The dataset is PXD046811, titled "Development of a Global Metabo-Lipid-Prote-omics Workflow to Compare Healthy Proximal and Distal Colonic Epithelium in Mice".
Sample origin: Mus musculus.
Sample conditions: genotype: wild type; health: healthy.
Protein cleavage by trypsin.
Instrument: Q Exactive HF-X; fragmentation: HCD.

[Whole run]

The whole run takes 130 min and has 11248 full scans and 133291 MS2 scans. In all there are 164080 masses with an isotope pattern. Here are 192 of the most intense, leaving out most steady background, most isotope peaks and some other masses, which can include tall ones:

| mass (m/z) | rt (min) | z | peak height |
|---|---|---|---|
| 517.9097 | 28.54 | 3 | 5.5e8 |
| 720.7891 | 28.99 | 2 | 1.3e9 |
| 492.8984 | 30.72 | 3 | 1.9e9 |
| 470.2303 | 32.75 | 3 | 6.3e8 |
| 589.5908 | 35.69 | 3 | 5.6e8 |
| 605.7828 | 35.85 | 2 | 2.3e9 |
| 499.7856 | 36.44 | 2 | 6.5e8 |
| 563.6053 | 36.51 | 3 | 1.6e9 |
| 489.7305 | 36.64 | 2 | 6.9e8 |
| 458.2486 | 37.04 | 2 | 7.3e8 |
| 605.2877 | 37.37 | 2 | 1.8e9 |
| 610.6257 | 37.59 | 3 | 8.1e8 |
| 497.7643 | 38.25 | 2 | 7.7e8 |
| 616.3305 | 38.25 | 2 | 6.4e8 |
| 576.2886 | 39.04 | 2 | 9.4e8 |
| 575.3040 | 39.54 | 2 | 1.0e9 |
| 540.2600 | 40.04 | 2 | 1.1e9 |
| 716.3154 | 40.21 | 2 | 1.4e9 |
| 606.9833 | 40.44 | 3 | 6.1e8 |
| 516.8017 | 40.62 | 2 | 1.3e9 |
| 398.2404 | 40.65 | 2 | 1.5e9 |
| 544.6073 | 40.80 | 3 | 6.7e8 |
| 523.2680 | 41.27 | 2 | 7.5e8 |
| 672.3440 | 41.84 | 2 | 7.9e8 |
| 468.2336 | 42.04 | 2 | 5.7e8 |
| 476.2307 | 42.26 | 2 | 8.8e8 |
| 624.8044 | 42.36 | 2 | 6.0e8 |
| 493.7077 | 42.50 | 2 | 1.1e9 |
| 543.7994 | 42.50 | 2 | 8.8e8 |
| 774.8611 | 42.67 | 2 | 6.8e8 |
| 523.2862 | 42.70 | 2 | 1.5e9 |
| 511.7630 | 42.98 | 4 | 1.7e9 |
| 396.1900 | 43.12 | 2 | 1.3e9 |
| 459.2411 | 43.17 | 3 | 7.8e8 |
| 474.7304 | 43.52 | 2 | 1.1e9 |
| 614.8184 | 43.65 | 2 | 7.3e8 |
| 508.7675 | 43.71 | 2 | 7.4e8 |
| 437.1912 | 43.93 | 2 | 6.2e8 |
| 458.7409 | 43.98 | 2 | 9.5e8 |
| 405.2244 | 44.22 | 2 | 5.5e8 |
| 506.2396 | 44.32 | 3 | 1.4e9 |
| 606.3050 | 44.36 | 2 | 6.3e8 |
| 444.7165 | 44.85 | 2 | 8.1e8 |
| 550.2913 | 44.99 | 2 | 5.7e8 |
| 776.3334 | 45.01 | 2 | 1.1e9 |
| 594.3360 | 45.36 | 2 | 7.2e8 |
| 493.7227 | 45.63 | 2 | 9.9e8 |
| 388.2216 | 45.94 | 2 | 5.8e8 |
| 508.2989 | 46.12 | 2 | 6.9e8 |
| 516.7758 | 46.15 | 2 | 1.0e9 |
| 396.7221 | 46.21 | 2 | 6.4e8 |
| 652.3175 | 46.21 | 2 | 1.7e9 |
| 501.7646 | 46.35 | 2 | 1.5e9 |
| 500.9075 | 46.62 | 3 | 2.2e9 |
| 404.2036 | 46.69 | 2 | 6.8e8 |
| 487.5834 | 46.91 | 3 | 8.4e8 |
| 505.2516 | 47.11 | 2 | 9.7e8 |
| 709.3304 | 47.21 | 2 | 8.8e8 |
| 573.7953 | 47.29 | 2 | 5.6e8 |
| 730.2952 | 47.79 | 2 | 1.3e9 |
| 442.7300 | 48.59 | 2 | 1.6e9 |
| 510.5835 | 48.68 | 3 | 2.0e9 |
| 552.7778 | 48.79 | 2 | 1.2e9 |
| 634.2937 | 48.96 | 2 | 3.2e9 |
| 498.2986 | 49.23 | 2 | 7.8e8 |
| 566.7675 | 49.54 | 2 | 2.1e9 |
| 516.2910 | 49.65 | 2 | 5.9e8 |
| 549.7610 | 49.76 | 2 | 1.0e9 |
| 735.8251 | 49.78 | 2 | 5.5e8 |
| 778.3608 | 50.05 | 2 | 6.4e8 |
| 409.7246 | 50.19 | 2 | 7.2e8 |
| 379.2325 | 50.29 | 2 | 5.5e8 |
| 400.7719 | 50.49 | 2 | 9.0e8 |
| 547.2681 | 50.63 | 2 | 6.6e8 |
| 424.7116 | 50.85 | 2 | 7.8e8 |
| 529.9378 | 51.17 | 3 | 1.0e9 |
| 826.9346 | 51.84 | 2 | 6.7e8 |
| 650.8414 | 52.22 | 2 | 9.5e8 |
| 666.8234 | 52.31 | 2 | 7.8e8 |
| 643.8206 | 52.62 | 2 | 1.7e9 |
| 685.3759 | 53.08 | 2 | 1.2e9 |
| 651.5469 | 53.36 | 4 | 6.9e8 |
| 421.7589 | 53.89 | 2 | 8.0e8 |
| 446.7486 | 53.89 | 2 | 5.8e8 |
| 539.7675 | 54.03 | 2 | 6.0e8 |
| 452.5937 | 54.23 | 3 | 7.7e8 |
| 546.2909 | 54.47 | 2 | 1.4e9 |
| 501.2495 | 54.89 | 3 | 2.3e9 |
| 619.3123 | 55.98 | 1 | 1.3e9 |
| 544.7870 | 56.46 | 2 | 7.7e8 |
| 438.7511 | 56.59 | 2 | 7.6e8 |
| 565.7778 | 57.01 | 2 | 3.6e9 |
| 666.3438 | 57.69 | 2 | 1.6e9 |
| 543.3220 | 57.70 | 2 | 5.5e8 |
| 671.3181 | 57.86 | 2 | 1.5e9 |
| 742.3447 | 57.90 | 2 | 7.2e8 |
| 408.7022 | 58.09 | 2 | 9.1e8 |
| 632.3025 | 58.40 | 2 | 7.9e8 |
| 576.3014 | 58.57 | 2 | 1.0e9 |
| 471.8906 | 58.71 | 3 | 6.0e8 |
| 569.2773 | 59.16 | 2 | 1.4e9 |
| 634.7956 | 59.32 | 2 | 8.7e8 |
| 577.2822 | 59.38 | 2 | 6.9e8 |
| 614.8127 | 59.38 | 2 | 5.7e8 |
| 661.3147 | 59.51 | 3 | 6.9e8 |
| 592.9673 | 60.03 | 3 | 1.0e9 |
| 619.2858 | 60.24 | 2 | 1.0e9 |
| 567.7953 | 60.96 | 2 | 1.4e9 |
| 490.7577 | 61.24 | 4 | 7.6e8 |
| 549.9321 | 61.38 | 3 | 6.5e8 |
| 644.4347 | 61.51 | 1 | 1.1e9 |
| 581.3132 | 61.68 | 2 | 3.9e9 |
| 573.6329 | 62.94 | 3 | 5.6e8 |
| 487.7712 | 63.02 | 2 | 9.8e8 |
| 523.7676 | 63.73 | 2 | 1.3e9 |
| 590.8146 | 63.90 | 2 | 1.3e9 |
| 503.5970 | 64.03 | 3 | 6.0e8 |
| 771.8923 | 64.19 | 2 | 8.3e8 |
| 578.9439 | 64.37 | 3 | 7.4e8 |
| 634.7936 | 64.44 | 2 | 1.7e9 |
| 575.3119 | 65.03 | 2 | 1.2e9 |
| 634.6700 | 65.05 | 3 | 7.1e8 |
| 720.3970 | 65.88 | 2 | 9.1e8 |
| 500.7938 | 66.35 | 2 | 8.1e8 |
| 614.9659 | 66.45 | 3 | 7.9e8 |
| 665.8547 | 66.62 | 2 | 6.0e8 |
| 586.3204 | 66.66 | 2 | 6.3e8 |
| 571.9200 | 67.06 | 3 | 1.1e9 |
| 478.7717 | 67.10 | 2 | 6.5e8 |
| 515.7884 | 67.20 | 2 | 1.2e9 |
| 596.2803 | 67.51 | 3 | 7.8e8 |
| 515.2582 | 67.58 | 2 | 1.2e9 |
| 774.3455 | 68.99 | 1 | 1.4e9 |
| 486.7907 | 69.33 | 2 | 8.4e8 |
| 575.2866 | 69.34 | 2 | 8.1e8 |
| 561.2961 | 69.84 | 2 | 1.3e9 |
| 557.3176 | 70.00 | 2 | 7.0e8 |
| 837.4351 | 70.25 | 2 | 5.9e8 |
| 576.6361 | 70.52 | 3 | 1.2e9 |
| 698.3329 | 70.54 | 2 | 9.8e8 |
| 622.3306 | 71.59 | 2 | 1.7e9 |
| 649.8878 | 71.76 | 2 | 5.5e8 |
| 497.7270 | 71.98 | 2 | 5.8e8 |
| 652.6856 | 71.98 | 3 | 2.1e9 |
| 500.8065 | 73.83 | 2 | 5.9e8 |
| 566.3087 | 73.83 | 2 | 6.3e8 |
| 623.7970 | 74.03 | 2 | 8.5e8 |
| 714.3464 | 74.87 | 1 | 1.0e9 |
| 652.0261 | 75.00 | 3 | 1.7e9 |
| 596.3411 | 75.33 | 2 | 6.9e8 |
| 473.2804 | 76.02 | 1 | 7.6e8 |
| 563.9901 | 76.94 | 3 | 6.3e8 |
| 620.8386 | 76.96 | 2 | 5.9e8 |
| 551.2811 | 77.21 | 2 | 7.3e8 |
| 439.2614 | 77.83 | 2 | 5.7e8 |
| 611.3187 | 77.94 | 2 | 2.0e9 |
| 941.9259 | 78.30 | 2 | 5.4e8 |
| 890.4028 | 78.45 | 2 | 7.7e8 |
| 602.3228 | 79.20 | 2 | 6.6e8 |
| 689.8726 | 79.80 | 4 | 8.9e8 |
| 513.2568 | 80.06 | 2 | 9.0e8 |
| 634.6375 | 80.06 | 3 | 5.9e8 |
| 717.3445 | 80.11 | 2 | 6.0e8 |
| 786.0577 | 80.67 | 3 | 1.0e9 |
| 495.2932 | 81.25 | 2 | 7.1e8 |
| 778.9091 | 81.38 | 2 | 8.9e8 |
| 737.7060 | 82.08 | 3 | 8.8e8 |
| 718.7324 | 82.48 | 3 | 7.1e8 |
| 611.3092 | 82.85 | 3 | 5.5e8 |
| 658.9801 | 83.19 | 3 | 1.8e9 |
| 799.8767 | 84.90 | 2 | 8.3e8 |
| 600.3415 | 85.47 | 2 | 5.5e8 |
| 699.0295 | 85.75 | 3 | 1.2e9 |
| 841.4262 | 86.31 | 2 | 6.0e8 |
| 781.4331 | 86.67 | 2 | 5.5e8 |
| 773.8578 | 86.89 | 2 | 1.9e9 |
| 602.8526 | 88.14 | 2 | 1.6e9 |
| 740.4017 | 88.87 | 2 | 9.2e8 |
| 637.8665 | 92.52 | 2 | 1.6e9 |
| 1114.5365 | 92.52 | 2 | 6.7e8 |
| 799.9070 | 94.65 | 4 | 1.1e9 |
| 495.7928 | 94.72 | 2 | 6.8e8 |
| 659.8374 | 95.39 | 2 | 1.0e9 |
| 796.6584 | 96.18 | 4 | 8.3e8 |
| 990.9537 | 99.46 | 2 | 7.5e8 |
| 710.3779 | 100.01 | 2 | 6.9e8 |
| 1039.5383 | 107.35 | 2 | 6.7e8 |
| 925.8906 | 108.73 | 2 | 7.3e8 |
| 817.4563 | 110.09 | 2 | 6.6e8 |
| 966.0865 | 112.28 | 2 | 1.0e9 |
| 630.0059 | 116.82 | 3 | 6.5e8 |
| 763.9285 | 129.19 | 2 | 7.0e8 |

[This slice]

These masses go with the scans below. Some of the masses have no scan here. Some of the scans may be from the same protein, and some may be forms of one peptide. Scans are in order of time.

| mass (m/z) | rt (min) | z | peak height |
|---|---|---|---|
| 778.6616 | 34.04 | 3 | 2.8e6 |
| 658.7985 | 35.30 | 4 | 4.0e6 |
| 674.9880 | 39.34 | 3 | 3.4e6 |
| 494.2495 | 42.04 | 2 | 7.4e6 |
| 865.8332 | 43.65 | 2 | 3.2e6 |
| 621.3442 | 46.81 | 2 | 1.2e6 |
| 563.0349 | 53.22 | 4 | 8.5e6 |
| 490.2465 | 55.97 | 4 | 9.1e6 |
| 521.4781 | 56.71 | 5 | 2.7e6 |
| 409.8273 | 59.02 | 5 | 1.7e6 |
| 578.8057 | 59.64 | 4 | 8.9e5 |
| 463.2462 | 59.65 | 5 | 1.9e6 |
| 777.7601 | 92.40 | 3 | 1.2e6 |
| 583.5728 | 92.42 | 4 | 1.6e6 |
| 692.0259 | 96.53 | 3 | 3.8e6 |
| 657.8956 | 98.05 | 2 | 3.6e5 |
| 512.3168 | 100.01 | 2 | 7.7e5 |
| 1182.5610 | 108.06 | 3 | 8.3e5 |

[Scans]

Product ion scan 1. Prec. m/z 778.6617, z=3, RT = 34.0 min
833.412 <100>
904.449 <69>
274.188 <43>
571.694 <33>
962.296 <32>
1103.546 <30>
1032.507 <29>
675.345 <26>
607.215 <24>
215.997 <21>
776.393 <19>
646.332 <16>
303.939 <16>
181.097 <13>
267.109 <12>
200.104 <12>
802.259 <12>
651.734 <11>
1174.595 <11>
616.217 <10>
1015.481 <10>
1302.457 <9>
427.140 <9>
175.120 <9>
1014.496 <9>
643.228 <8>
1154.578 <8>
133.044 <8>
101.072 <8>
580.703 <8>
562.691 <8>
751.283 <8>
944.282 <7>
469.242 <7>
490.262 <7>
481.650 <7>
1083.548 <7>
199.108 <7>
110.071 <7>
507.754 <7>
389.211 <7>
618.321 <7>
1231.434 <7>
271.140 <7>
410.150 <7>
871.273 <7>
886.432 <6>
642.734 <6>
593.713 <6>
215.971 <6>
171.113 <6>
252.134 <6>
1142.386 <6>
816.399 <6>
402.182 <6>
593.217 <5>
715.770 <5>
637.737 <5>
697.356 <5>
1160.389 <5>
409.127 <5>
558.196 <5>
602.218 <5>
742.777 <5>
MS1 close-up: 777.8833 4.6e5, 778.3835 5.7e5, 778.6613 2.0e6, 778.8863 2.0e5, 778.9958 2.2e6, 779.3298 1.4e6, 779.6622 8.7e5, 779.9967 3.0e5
First choice: EHC[+57.0215]TGGC[+57.0215]C[+57.0215]PTAAQAGTGQTDVR [99%]
Peak assignments:
- 833.412: y8
- 904.449: y9
- 274.188: y2
- 571.694: b10-H2O++
- 962.296: b8
- 1103.546: y11
- 1032.507: y10
- 675.345: y6
- 607.215: b11-H2O++
- 776.393: y7
- 181.097: internal-PT-H2O
- 267.109: b2
- 200.104: internal-AQ
- 802.259: b7
- 651.734: b12++
- 1174.595: y12
- 616.217: b11++
- 1015.481: y10-NH3
- 1302.457: b12
- 427.140: b3
- 175.120: y1
- 1014.496: y10-H2O
- 133.044: imm(C(cam))
- 101.072: imm(Q)
- 580.703: b10++
- 751.283: b14++
- 944.282: b8-H2O
- 469.242: internal-PTAAQ
- 490.262: y4
- 481.650: b8++
- 199.108: internal-PT
- 110.071: imm(H)
- 507.754: y10-H2O++
- 389.211: y3
- 618.321: y5
- 1231.434: b11
- 271.140: internal-AAQ
- 886.432: y9-H2O
- 642.734: b12-H2O++
- 171.113: internal-PT-CO
- 1142.386: b10-H2O
- 816.399: y8-NH3
- 715.770: b13++
- 1160.389: b10
- 409.127: b3-H2O
- 742.777: b14-NH3++

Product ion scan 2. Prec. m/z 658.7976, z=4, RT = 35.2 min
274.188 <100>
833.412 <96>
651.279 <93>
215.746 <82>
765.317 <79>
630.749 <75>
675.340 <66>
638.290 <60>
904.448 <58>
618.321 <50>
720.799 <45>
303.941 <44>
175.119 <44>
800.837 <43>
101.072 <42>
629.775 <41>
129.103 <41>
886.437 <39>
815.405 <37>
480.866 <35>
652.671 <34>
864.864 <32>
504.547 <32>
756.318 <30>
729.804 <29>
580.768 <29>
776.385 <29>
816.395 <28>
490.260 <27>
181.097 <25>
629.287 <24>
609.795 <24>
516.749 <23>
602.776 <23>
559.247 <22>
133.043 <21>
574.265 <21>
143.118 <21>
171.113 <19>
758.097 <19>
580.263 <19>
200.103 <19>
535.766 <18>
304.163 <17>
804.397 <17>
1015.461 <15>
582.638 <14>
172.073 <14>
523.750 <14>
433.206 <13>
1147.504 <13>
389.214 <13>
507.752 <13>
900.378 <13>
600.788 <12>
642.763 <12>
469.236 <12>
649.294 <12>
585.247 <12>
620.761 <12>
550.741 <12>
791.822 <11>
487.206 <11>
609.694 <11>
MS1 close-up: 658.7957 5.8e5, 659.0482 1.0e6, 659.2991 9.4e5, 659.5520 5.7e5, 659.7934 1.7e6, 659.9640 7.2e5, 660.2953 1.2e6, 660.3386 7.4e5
Compared with scan 1, the neutral mass is about 298.20 Da heavier. Recurring here: that scan's y2, y3, y4, y5, y6, y7, y8 and y9. Shifted by that mass, divided by the ion's charge: scan 1's b8++ to 630.749 (b11++ here), b10++ to 729.804 (b13++ here), b11++ to 765.317 (b14++ here), b12++ to 800.837 (b15++ here), b13++ to 864.864 (b16++ here).
First choice: GLKEHC[+57.0215]TGGC[+57.0215]C[+57.0215]PTAAQAGTGQTDVR [99%]
Peak assignments:
- 274.188: y2
- 833.412: y8
- 765.317: b14++
- 630.749: b11++
- 675.340: y6
- 904.448: y9
- 618.321: y5
- 720.799: b13-H2O++
- 175.119: y1
- 800.837: b15++
- 101.072: imm(Q)
- 886.437: y9-H2O
- 815.405: y8-H2O
- 864.864: b16++
- 756.318: b14-H2O++
- 729.804: b13++
- 776.385: y7
- 816.395: y8-NH3
- 490.260: y4
- 133.043: imm(C(cam))
- 143.118: a2
- 171.113: b2
- 200.103: internal-AQ
- 433.206: b8-H2O++
- 389.214: y3
- 507.752: y10-H2O++
- 900.378: b17++
- 550.741: b10++
- 791.822: b15-H2O++

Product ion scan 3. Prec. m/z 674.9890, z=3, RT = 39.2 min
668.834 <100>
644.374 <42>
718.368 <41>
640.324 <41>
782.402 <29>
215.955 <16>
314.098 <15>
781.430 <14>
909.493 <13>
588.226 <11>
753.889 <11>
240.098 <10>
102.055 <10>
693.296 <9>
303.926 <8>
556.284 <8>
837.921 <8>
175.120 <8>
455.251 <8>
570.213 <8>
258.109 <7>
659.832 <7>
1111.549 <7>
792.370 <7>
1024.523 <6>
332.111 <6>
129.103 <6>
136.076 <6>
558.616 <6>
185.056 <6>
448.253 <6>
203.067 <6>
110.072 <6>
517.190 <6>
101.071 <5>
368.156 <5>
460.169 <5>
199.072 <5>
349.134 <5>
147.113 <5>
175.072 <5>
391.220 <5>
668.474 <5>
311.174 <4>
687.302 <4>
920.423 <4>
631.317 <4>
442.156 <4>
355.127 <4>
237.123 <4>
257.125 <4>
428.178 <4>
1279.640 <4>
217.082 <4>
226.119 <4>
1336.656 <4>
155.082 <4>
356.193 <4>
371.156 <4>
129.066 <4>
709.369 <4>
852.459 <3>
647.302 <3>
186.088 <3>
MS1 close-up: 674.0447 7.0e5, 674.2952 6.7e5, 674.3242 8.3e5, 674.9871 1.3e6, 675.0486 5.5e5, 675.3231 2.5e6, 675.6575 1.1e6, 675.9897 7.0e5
First choice: DSEQGAVGPASDGAHPVTTAR [99%]
Peak assignments:
- 668.834: y14++
- 644.374: y6
- 718.368: y15++
- 640.324: y13++
- 782.402: y17++
- 314.098: b3-H2O
- 781.430: y7
- 909.493: y9
- 588.226: b6
- 753.889: y16++
- 240.098: internal-EQ-H2O
- 102.055: imm(E)
- 556.284: y11++
- 837.921: y18-NH3++
- 175.120: y1
- 455.251: y9++
- 570.213: b6-H2O
- 258.109: internal-EQ
- 659.832: y14-H2O++
- 1111.549: y11
- 1024.523: y10
- 332.111: b3
- 185.056: b2-H2O
- 448.253: y4
- 203.067: b2
- 110.072: imm(H)
- 517.190: b5
- 101.071: imm(Q)
- 460.169: b4
- 199.072: internal-SE-H2O
- 175.072: a2
- 391.220: y7++
- 687.302: b7
- 631.317: y13-H2O++
- 442.156: b4-H2O
- 257.125: internal-QGA
- 428.178: internal-PASDG
- 1279.640: y13
- 217.082: internal-SE
- 226.119: internal-GPA
- 1336.656: y14
- 155.082: internal-GP
- 356.193: internal-QGAV
- 371.156: internal-PASD
- 129.066: internal-GA
- 709.369: y15-H2O++
- 186.088: internal-QG

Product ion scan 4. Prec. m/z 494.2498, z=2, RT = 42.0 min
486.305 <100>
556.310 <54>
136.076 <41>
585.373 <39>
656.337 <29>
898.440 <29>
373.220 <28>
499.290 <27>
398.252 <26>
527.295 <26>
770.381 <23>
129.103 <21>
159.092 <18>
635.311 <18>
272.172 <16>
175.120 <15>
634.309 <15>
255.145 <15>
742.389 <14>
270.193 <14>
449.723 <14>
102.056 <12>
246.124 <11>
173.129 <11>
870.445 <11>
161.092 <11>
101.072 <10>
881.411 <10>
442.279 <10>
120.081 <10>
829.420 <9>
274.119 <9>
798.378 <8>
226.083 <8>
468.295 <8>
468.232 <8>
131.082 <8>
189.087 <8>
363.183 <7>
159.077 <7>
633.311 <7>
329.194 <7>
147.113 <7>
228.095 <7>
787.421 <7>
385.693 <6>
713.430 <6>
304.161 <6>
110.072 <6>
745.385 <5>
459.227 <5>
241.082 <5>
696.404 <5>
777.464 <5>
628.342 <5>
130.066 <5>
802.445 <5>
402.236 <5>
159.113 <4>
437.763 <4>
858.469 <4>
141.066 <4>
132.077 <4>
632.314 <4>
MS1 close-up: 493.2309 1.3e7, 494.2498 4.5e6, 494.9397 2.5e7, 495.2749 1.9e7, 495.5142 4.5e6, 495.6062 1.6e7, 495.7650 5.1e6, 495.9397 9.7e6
First choice: GTSWGPPASK [99%]
Peak assignments:
- 556.310: y6
- 499.290: y5
- 129.103: y1-H2O
- 159.092: imm(W)
- 742.389: y7
- 829.420: y8
- 131.082: a2
- 363.183: y7-NH3++
- 159.077: b2
- 147.113: y1
- 228.095: b3-H2O
- 402.236: y4
- 141.066: b2-H2O
Likely co-fragmented peptide: RLQEENQVITPR, 3+, precursor 494.94. Ions: y1 175.120, b2 270.193, y2 272.172, y3 373.220, b3 398.252, y4 486.305, b4 527.295, y5 585.373, b5 656.337, y6 713.430, b6 770.381, b7 898.440

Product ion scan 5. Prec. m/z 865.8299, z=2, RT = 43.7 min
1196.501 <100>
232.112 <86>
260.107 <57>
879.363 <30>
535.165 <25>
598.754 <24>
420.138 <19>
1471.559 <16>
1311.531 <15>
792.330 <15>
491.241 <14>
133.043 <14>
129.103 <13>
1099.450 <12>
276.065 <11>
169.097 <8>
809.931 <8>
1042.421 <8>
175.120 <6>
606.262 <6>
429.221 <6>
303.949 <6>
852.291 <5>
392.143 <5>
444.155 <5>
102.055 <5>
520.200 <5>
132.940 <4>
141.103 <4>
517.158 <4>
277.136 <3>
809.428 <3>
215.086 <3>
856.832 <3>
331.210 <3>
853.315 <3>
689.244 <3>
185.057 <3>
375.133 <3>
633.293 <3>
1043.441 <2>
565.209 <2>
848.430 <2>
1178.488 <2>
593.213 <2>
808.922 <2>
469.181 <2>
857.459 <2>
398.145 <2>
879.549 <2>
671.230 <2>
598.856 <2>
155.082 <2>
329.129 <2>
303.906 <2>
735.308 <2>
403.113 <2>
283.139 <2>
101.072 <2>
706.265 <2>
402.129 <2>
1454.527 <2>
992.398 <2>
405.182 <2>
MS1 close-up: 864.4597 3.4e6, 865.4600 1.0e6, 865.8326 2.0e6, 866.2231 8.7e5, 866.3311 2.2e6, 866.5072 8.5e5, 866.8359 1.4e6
First choice: C[+57.0215]VC[+57.0215]DPGYSGEDC[+57.0215]GVR [99%]
Peak assignments:
- 1196.501: y11
- 232.112: a2
- 260.107: b2
- 879.363: y8
- 535.165: b4
- 598.754: y11++
- 420.138: b3
- 1471.559: y13
- 1311.531: y12
- 792.330: y7
- 491.241: y4
- 133.043: a1
- 1099.450: y10
- 276.065: internal-C[+57.0215]D
- 1042.421: y9
- 175.120: y1
- 606.262: y5
- 392.143: a3
- 102.055: imm(E)
- 517.158: b4-H2O
- 856.832: precursor-H2O++
- 331.210: y3
- 689.244: b6
- 375.133: internal-VC[+57.0215]D
- 1178.488: y11-H2O
- 671.230: b6-H2O
- 155.082: internal-PG
- 735.308: y6
- 402.129: b3-H2O
- 1454.527: y13-NH3

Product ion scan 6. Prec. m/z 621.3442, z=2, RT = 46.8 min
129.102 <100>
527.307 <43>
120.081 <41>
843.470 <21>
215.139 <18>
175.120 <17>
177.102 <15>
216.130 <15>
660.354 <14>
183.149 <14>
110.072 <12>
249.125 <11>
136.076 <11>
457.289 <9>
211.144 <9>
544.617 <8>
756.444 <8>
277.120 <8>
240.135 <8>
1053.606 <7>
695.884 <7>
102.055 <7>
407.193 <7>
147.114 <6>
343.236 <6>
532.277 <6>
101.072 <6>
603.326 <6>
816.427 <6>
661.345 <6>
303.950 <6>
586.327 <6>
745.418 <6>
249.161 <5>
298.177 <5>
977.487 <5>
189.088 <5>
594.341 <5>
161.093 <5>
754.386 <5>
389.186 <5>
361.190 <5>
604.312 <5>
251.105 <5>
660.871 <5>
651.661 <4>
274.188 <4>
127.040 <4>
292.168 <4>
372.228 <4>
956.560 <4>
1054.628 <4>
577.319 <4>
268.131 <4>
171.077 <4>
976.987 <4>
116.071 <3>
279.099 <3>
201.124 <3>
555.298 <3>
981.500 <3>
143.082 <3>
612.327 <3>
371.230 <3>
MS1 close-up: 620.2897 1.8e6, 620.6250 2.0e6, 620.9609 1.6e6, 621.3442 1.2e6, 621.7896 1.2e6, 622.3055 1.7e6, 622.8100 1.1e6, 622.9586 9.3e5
First choice: STPISGLEPGRK [99%]
Peak assignments:
- 129.102: y1-H2O
- 527.307: y10++
- 843.470: y8
- 457.289: y4
- 756.444: y7
- 1053.606: y10
- 102.055: imm(E)
- 147.114: y1
- 586.327: y5
- 298.177: internal-PIS
- 189.088: b2
- 161.093: a2
- 956.560: y9
- 268.131: b3-H2O
- 171.077: b2-H2O
- 371.230: internal-ISGL

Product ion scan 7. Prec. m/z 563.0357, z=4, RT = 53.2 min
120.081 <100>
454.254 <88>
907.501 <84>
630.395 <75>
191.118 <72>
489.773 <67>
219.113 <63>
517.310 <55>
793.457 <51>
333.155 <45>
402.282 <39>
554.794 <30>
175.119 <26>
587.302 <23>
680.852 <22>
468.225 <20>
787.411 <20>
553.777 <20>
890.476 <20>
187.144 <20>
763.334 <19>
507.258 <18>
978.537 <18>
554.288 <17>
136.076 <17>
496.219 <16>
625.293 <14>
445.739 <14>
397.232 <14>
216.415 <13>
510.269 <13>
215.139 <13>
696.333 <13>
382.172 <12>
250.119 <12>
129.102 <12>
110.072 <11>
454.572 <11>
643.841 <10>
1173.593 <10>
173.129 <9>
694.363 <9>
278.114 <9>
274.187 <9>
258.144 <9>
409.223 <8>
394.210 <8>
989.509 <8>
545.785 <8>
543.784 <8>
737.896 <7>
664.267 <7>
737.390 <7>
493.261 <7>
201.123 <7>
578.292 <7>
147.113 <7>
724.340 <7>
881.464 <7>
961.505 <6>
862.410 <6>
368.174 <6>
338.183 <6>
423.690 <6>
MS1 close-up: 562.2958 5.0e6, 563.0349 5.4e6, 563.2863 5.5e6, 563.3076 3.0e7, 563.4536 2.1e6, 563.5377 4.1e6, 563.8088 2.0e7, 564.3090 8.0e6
First choice: VPGHEDQVTISGLEPDHKYK [90%]
Peak assignments:
- 587.302: y10++
- 787.411: y6
- 763.334: b7
- 136.076: imm(Y)
- 382.172: b7++
- 129.102: y1-H2O
- 110.072: imm(H)
- 643.841: y11++
- 1173.593: y10
- 694.363: y12++
- 394.210: y6++
- 543.784: y9++
- 578.292: y10-H2O++
- 147.113: y1
- 862.410: b8
Likely co-fragmented peptide: FANYIDKVR, 2+, precursor 563.31. Ions: y1 175.119, b2 219.113, y2 274.187, b3 333.155, y3 402.282, b4 496.219, y4 517.310, y5 630.395, y6 793.457, y7 907.501, y8 978.537

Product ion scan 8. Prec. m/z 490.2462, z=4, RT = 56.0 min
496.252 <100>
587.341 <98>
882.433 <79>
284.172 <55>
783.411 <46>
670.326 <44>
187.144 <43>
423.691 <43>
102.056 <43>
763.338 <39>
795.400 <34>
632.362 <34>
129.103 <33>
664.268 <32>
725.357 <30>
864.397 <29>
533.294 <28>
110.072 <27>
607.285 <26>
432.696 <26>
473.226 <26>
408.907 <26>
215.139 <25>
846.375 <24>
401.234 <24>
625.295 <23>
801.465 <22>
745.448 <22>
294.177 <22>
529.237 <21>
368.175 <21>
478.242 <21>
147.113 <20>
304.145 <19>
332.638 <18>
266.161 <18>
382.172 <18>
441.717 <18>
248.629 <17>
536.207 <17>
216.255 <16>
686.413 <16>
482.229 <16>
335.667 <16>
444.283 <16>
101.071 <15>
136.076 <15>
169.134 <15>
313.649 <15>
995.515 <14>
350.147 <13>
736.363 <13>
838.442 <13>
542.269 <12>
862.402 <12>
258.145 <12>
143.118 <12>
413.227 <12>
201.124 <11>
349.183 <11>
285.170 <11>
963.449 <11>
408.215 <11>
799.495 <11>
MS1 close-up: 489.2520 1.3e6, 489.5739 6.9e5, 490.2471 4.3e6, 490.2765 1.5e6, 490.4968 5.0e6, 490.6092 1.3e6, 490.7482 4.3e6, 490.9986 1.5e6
Compared with scan 7, this peptide measures about 291.16 Da lighter. Shared peaks include that scan's b7, b7++, b8 and y1. Moved by the same mass, divided by the ion's charge: that scan's y6 to 496.252 (y4 here), y6++ to 248.629 (y4++ here), y10 to 882.433 (y8 here), y10++ to 441.717 (y8++ here).
First choice: VPGHEDQVTISGLEPDHK [99%]
Peak assignments:
- 496.252: y4
- 882.433: y8
- 284.172: y2
- 102.056: imm(E)
- 763.338: b7
- 795.400: y7
- 129.103: y1-H2O
- 664.268: internal-PGHEDQ
- 110.072: imm(H)
- 607.285: y5-H2O
- 473.226: b9-H2O++
- 625.295: y5
- 478.242: y4-H2O
- 147.113: y1
- 304.145: y5-H2O++
- 266.161: y2-H2O
- 382.172: b7++
- 441.717: y8++
- 248.629: y4++
- 536.207: internal-PGHED
- 482.229: b9++
- 101.071: imm(Q)
- 169.134: a2
- 995.515: y9
- 350.147: internal-PDH
- 862.402: b8
- 258.145: internal-ISG
- 963.449: b9
Likely co-fragmented peptide: RQQEQLVPTLEK, 3+, precursor 490.28. Ions: b3 413.227, b4 542.269, y5 587.341, b5 670.326, y6 686.413, b6 783.411, y7 799.495

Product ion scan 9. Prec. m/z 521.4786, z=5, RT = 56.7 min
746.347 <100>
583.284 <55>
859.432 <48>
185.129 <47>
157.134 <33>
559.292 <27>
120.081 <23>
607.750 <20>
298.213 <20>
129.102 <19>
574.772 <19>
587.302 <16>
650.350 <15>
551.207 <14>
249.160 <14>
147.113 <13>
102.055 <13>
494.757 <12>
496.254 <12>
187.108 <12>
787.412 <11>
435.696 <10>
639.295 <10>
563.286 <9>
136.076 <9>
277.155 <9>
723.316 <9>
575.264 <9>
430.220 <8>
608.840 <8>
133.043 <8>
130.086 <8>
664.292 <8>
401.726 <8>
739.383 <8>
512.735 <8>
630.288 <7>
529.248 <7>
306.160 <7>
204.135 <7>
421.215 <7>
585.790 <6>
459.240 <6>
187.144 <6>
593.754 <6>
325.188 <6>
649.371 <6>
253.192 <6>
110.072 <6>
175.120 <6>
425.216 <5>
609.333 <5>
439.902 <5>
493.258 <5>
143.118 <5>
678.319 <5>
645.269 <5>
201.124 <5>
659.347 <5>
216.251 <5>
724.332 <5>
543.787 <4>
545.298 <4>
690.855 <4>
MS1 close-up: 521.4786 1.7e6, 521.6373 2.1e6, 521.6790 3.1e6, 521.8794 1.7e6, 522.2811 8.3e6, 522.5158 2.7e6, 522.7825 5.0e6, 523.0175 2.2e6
Relative to scan 7, the neutral mass is about 354.24 Da heavier. The peaks in common include that scan's y1, y6, y9++ and y10++. Shifted by that mass, divided by the ion's charge: scan 7's b7++ to 559.292 (b10++ here).
First choice: VVRVPGHEDQVTISGLEPDHKYK [90%]
Peak assignments:
- 559.292: b10++
- 129.102: y1-H2O
- 587.302: y10++
- 650.350: b12-H2O++
- 147.113: y1
- 102.055: imm(E)
- 787.412: y6
- 136.076: imm(Y)
- 130.086: y1-NH3
- 306.160: y7+++
- 110.072: imm(H)
- 439.902: b12+++
- 659.347: b12++
- 543.787: y9++
Likely co-fragmented peptide: ALIYSASYR, 2+, precursor 522.28. Ions: y1 175.120, b2 185.129, b3 298.213, y3 425.216, y4 496.254, y5 583.284, y6 746.347, y7 859.432

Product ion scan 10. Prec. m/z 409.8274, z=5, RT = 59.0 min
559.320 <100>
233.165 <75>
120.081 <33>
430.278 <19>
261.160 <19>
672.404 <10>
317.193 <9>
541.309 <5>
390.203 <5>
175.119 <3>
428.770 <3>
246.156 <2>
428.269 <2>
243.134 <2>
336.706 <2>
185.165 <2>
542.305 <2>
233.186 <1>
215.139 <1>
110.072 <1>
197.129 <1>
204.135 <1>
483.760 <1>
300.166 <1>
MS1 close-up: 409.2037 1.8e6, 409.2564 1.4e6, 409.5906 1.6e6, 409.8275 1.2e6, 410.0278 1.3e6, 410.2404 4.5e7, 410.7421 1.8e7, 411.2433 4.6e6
First choice: LPNLRPGTTYHVEVHGVR [60%]
Peak assignments:
- 175.119: y1
- 110.072: imm(H)

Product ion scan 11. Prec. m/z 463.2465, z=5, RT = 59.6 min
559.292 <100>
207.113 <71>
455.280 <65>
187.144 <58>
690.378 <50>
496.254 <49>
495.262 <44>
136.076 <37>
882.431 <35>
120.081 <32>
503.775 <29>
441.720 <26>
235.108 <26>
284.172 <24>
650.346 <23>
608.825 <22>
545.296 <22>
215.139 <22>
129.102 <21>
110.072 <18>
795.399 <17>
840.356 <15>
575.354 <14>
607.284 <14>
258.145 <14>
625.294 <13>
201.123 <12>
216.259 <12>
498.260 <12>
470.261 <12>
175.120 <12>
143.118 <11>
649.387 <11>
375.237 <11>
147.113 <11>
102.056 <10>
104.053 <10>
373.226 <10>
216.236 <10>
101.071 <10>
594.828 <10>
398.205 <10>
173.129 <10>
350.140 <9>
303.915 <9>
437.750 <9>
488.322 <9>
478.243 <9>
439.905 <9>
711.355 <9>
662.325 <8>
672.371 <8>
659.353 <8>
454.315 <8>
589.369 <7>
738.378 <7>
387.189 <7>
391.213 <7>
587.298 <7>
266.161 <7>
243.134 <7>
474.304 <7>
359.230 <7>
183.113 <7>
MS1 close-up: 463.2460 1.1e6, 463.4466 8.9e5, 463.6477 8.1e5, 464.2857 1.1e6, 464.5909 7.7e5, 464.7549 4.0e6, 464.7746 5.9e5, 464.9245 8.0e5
Against scan 9, the neutral mass is about 291.16 Da lighter. Recurring here: that scan's b10++, b12++, b12+++ and y1. Moved by the same mass, divided by the ion's charge: that scan's y6 to 496.254 (y4 here), y9++ to 398.205 (y7++ here), y10++ to 441.720 (y8++ here).
First choice: VVRVPGHEDQVTISGLEPDHK [99%]
Peak assignments:
- 559.292: b10++
- 187.144: internal-TI-CO
- 496.254: y4
- 495.262: b9++
- 882.431: y8
- 441.720: y8++
- 284.172: y2
- 650.346: b12-H2O++
- 608.825: b11++
- 215.139: internal-TI
- 129.102: y1-H2O
- 110.072: imm(H)
- 795.399: y7
- 607.284: y5-H2O
- 258.145: internal-ISG
- 625.294: y5
- 201.123: internal-VT
- 498.260: y9++
- 147.113: y1
- 102.056: imm(E)
- 373.226: b7++
- 101.071: imm(Q)
- 398.205: y7++
- 173.129: internal-VT-CO
- 437.750: b8++
- 478.243: y4-H2O
- 439.905: b12+++
- 711.355: y13-NH3++
- 659.353: b12++
- 454.315: b4
- 738.378: y6
- 387.189: internal-SGLE
- 266.161: y2-H2O
- 243.134: internal-LE
- 183.113: internal-VT-H2O

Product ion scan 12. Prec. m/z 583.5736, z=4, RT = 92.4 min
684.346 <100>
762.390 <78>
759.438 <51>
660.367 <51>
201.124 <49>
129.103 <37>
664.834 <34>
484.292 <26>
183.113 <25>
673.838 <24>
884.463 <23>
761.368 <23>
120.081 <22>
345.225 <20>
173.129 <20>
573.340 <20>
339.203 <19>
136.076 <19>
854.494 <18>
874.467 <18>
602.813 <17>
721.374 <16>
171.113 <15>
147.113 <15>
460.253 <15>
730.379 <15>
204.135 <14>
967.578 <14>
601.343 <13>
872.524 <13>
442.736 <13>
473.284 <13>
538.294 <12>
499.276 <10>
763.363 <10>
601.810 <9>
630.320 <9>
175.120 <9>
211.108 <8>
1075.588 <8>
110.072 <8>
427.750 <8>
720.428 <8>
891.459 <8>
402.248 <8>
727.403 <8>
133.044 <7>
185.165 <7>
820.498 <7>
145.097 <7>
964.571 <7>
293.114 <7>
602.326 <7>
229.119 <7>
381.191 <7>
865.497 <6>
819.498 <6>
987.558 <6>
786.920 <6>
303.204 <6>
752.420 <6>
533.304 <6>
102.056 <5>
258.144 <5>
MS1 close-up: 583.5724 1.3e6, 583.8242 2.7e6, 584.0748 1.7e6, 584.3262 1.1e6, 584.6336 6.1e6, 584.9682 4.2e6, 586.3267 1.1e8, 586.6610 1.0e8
First choice: HPKPEVLGSAADGSLIVSLDGLR [90%]
Peak assignments:
- 759.438: y7
- 660.367: y6
- 664.834: b14-H2O++
- 484.292: y9-H2O++
- 673.838: b14++
- 345.225: y3
- 573.340: y5
- 854.494: y8-H2O
- 721.374: b15-H2O++
- 460.253: y4
- 730.379: b15++
- 967.578: y9-H2O
- 872.524: y8
- 601.810: b12++
- 630.320: b13++
- 175.120: y1
- 110.072: imm(H)
- 427.750: y8-H2O++
- 786.920: b16++
- 102.056: imm(E)
- 258.144: internal-LGS

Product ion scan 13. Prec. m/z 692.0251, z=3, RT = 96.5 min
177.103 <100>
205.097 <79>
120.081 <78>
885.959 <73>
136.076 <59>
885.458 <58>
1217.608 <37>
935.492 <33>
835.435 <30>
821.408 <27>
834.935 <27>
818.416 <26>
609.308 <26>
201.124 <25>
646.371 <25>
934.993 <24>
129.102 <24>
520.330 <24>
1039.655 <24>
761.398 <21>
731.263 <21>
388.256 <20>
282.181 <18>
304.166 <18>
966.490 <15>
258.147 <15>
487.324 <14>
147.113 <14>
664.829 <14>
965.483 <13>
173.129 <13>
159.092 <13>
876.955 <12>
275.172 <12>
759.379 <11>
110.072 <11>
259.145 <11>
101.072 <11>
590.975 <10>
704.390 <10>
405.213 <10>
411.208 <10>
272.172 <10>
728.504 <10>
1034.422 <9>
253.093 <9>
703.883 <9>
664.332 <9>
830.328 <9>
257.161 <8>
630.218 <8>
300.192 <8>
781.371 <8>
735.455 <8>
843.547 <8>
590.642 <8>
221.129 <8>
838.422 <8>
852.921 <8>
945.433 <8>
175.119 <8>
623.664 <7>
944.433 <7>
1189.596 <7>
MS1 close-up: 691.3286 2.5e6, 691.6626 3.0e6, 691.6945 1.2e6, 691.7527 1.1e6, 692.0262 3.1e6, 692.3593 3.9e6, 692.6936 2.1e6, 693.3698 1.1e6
First choice: LSVAWTAQPDSFAHFQLR [90%]
Peak assignments:
- 120.081: imm(F)
- 1217.608: y10
- 609.308: y10++
- 201.124: b2
- 282.181: b3-H2O
- 258.147: internal-SVA
- 664.829: y11-NH3++
- 173.129: a2
- 159.092: imm(W)
- 759.379: y13++
- 110.072: imm(H)
- 101.072: imm(Q)
- 664.332: y11-H2O++
- 300.192: b3
- 175.119: y1

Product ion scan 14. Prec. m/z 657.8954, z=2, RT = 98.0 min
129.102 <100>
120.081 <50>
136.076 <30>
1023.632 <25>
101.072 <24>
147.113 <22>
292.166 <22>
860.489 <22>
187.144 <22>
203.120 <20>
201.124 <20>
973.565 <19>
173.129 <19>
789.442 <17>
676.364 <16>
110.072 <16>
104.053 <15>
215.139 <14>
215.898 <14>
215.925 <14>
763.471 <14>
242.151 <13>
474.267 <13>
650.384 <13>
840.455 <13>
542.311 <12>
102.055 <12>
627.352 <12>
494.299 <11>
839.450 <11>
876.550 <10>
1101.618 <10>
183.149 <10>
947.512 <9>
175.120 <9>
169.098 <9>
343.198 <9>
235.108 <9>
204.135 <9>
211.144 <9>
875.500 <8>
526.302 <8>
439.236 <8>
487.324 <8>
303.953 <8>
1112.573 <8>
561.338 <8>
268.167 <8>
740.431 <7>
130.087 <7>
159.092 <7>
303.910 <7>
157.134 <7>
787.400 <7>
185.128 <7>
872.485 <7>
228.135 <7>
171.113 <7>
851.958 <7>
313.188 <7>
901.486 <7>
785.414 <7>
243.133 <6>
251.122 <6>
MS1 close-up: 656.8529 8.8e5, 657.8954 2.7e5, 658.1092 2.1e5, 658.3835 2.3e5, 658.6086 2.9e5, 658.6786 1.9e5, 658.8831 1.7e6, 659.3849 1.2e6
First choice: YKFILYGLIGK [99%]
Peak assignments:
- 129.102: y1-H2O
- 120.081: imm(F)
- 136.076: imm(Y)
- 1023.632: y9
- 147.113: y1
- 292.166: b2
- 763.471: y7
- 650.384: y6
- 876.550: y8
- 204.135: y2
- 439.236: b3
- 487.324: y5
- 130.087: y1-NH3

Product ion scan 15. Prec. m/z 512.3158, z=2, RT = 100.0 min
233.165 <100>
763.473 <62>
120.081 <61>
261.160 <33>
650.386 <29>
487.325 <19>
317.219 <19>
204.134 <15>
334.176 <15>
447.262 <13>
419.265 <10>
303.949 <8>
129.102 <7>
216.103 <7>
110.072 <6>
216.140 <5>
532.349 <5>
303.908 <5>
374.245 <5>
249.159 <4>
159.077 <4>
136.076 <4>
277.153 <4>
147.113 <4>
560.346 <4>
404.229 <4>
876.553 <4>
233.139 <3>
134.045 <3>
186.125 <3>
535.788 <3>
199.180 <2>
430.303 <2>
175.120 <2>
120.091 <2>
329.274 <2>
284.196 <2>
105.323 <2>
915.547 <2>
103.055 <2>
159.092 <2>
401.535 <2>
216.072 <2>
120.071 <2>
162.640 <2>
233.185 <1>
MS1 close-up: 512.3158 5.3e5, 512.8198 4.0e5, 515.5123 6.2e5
Relative to scan 14, this peptide measures about 291.16 Da lighter. The peaks in common include scan 14's y1, y2, y5, y6, y7 and y8.
First choice: FILYGLIGK [99%]
Peak assignments:
- 233.165: a2
- 763.473: y7
- 120.081: imm(F)
- 261.160: b2
- 650.386: y6
- 487.325: y5
- 317.219: y3
- 204.134: y2
- 334.176: internal-LYG
- 447.262: internal-ILYG
- 129.102: y1-H2O
- 374.245: b3
- 249.159: internal-LY-CO
- 136.076: imm(Y)
- 277.153: internal-LY
- 147.113: y1
- 876.553: y8
- 186.125: y2-H2O
- 430.303: y4
- 284.196: internal-GLI

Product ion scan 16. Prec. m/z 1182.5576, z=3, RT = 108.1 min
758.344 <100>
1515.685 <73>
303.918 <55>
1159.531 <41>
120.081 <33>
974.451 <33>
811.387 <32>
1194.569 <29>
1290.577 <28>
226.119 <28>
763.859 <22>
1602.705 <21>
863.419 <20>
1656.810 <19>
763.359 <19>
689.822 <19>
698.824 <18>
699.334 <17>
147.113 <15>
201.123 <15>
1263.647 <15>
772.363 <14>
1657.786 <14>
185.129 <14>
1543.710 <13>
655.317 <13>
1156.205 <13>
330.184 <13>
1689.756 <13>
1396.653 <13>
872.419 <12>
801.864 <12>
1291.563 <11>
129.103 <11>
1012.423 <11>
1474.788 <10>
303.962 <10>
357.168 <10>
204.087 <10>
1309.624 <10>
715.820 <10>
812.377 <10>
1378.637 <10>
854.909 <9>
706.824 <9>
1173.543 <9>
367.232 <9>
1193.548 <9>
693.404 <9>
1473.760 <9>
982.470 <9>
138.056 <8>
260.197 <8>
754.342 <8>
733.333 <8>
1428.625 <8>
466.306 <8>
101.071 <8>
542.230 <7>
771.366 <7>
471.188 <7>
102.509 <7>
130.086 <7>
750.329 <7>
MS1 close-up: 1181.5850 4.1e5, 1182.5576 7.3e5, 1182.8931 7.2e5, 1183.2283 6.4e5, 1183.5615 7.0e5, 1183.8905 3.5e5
First choice: ALLSVMDNHNVDSFISLSSPQMGQYGDTDYLK [90%]
Peak assignments:
- 758.344: y13++
- 1515.685: y13
- 1159.531: y10
- 120.081: imm(F)
- 974.451: y8
- 811.387: y7
- 1290.577: y11
- 226.119: internal-PQ
- 763.859: b14-NH3++
- 1602.705: y14
- 863.419: b16-H2O++
- 1656.810: b15
- 763.359: b14-H2O++
- 689.822: b13-H2O++
- 698.824: b13++
- 147.113: y1
- 201.123: internal-LS
- 772.363: b14++
- 185.129: b2
- 1543.710: b14
- 655.317: b12++
- 1689.756: y15
- 1396.653: b13
- 872.419: b16++
- 801.864: y14++
- 129.103: y1-H2O
- 1309.624: b12
- 1378.637: b13-H2O
- 367.232: b4-H2O
- 260.197: y2
- 466.306: b5-H2O
- 101.071: imm(Q)
- 130.086: y1-NH3

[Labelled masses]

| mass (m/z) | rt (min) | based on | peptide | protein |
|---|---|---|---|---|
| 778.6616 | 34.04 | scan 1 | EHC[+57.0215]TGGC[+57.0215]C[+57.0215]PTAAQAGTGQTDVR | Tnxb |
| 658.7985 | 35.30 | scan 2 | GLKEHC[+57.0215]TGGC[+57.0215]C[+57.0215]PTAAQAGTGQTDVR | Tnxb |
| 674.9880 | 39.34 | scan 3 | DSEQGAVGPASDGAHPVTTAR | Tnxb |
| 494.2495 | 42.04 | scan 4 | GTSWGPPASK | Tnxb |
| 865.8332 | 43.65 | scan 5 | C[+57.0215]VC[+57.0215]DPGYSGEDC[+57.0215]GVR | Tnxb |
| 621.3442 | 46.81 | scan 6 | STPISGLEPGRK | Tnxb |
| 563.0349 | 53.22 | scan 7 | VPGHEDQVTISGLEPDHKYK | Tnxb |
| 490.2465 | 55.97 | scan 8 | VPGHEDQVTISGLEPDHK | Tnxb |
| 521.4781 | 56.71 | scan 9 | VVRVPGHEDQVTISGLEPDHKYK | Tnxb |
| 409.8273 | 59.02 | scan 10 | LPNLRPGTTYHVEVHGVR (uncertain) | Tnxb, if the peptide is right |
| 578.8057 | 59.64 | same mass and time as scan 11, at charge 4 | VVRVPGHEDQVTISGLEPDHK | Tnxb |
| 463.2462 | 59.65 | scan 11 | VVRVPGHEDQVTISGLEPDHK | Tnxb |
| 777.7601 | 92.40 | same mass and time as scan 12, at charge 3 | HPKPEVLGSAADGSLIVSLDGLR | Tnxb |
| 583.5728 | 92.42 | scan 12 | HPKPEVLGSAADGSLIVSLDGLR | Tnxb |
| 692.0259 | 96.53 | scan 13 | LSVAWTAQPDSFAHFQLR | Tnxb |
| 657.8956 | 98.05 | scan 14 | YKFILYGLIGK | Tnxb |
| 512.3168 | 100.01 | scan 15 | FILYGLIGK | Tnxb |
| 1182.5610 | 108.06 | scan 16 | ALLSVMDNHNVDSFISLSSPQMGQYGDTDYLK | Ppt2 |

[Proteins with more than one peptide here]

- Scans 1, 2, 3, 4, 5, 6, 7, 8, 9, 11, 12, 13, 14 and 15: 14 peptides of Tenascin XB (Tnxb, A0A5F8MPH8). These scans cover residues 105-129, 251-265, 812-821, 1042-1085, 1206-1223, 1342-1364 and 1638-1660 of its 4356 residues. Scan 10 may belong here too.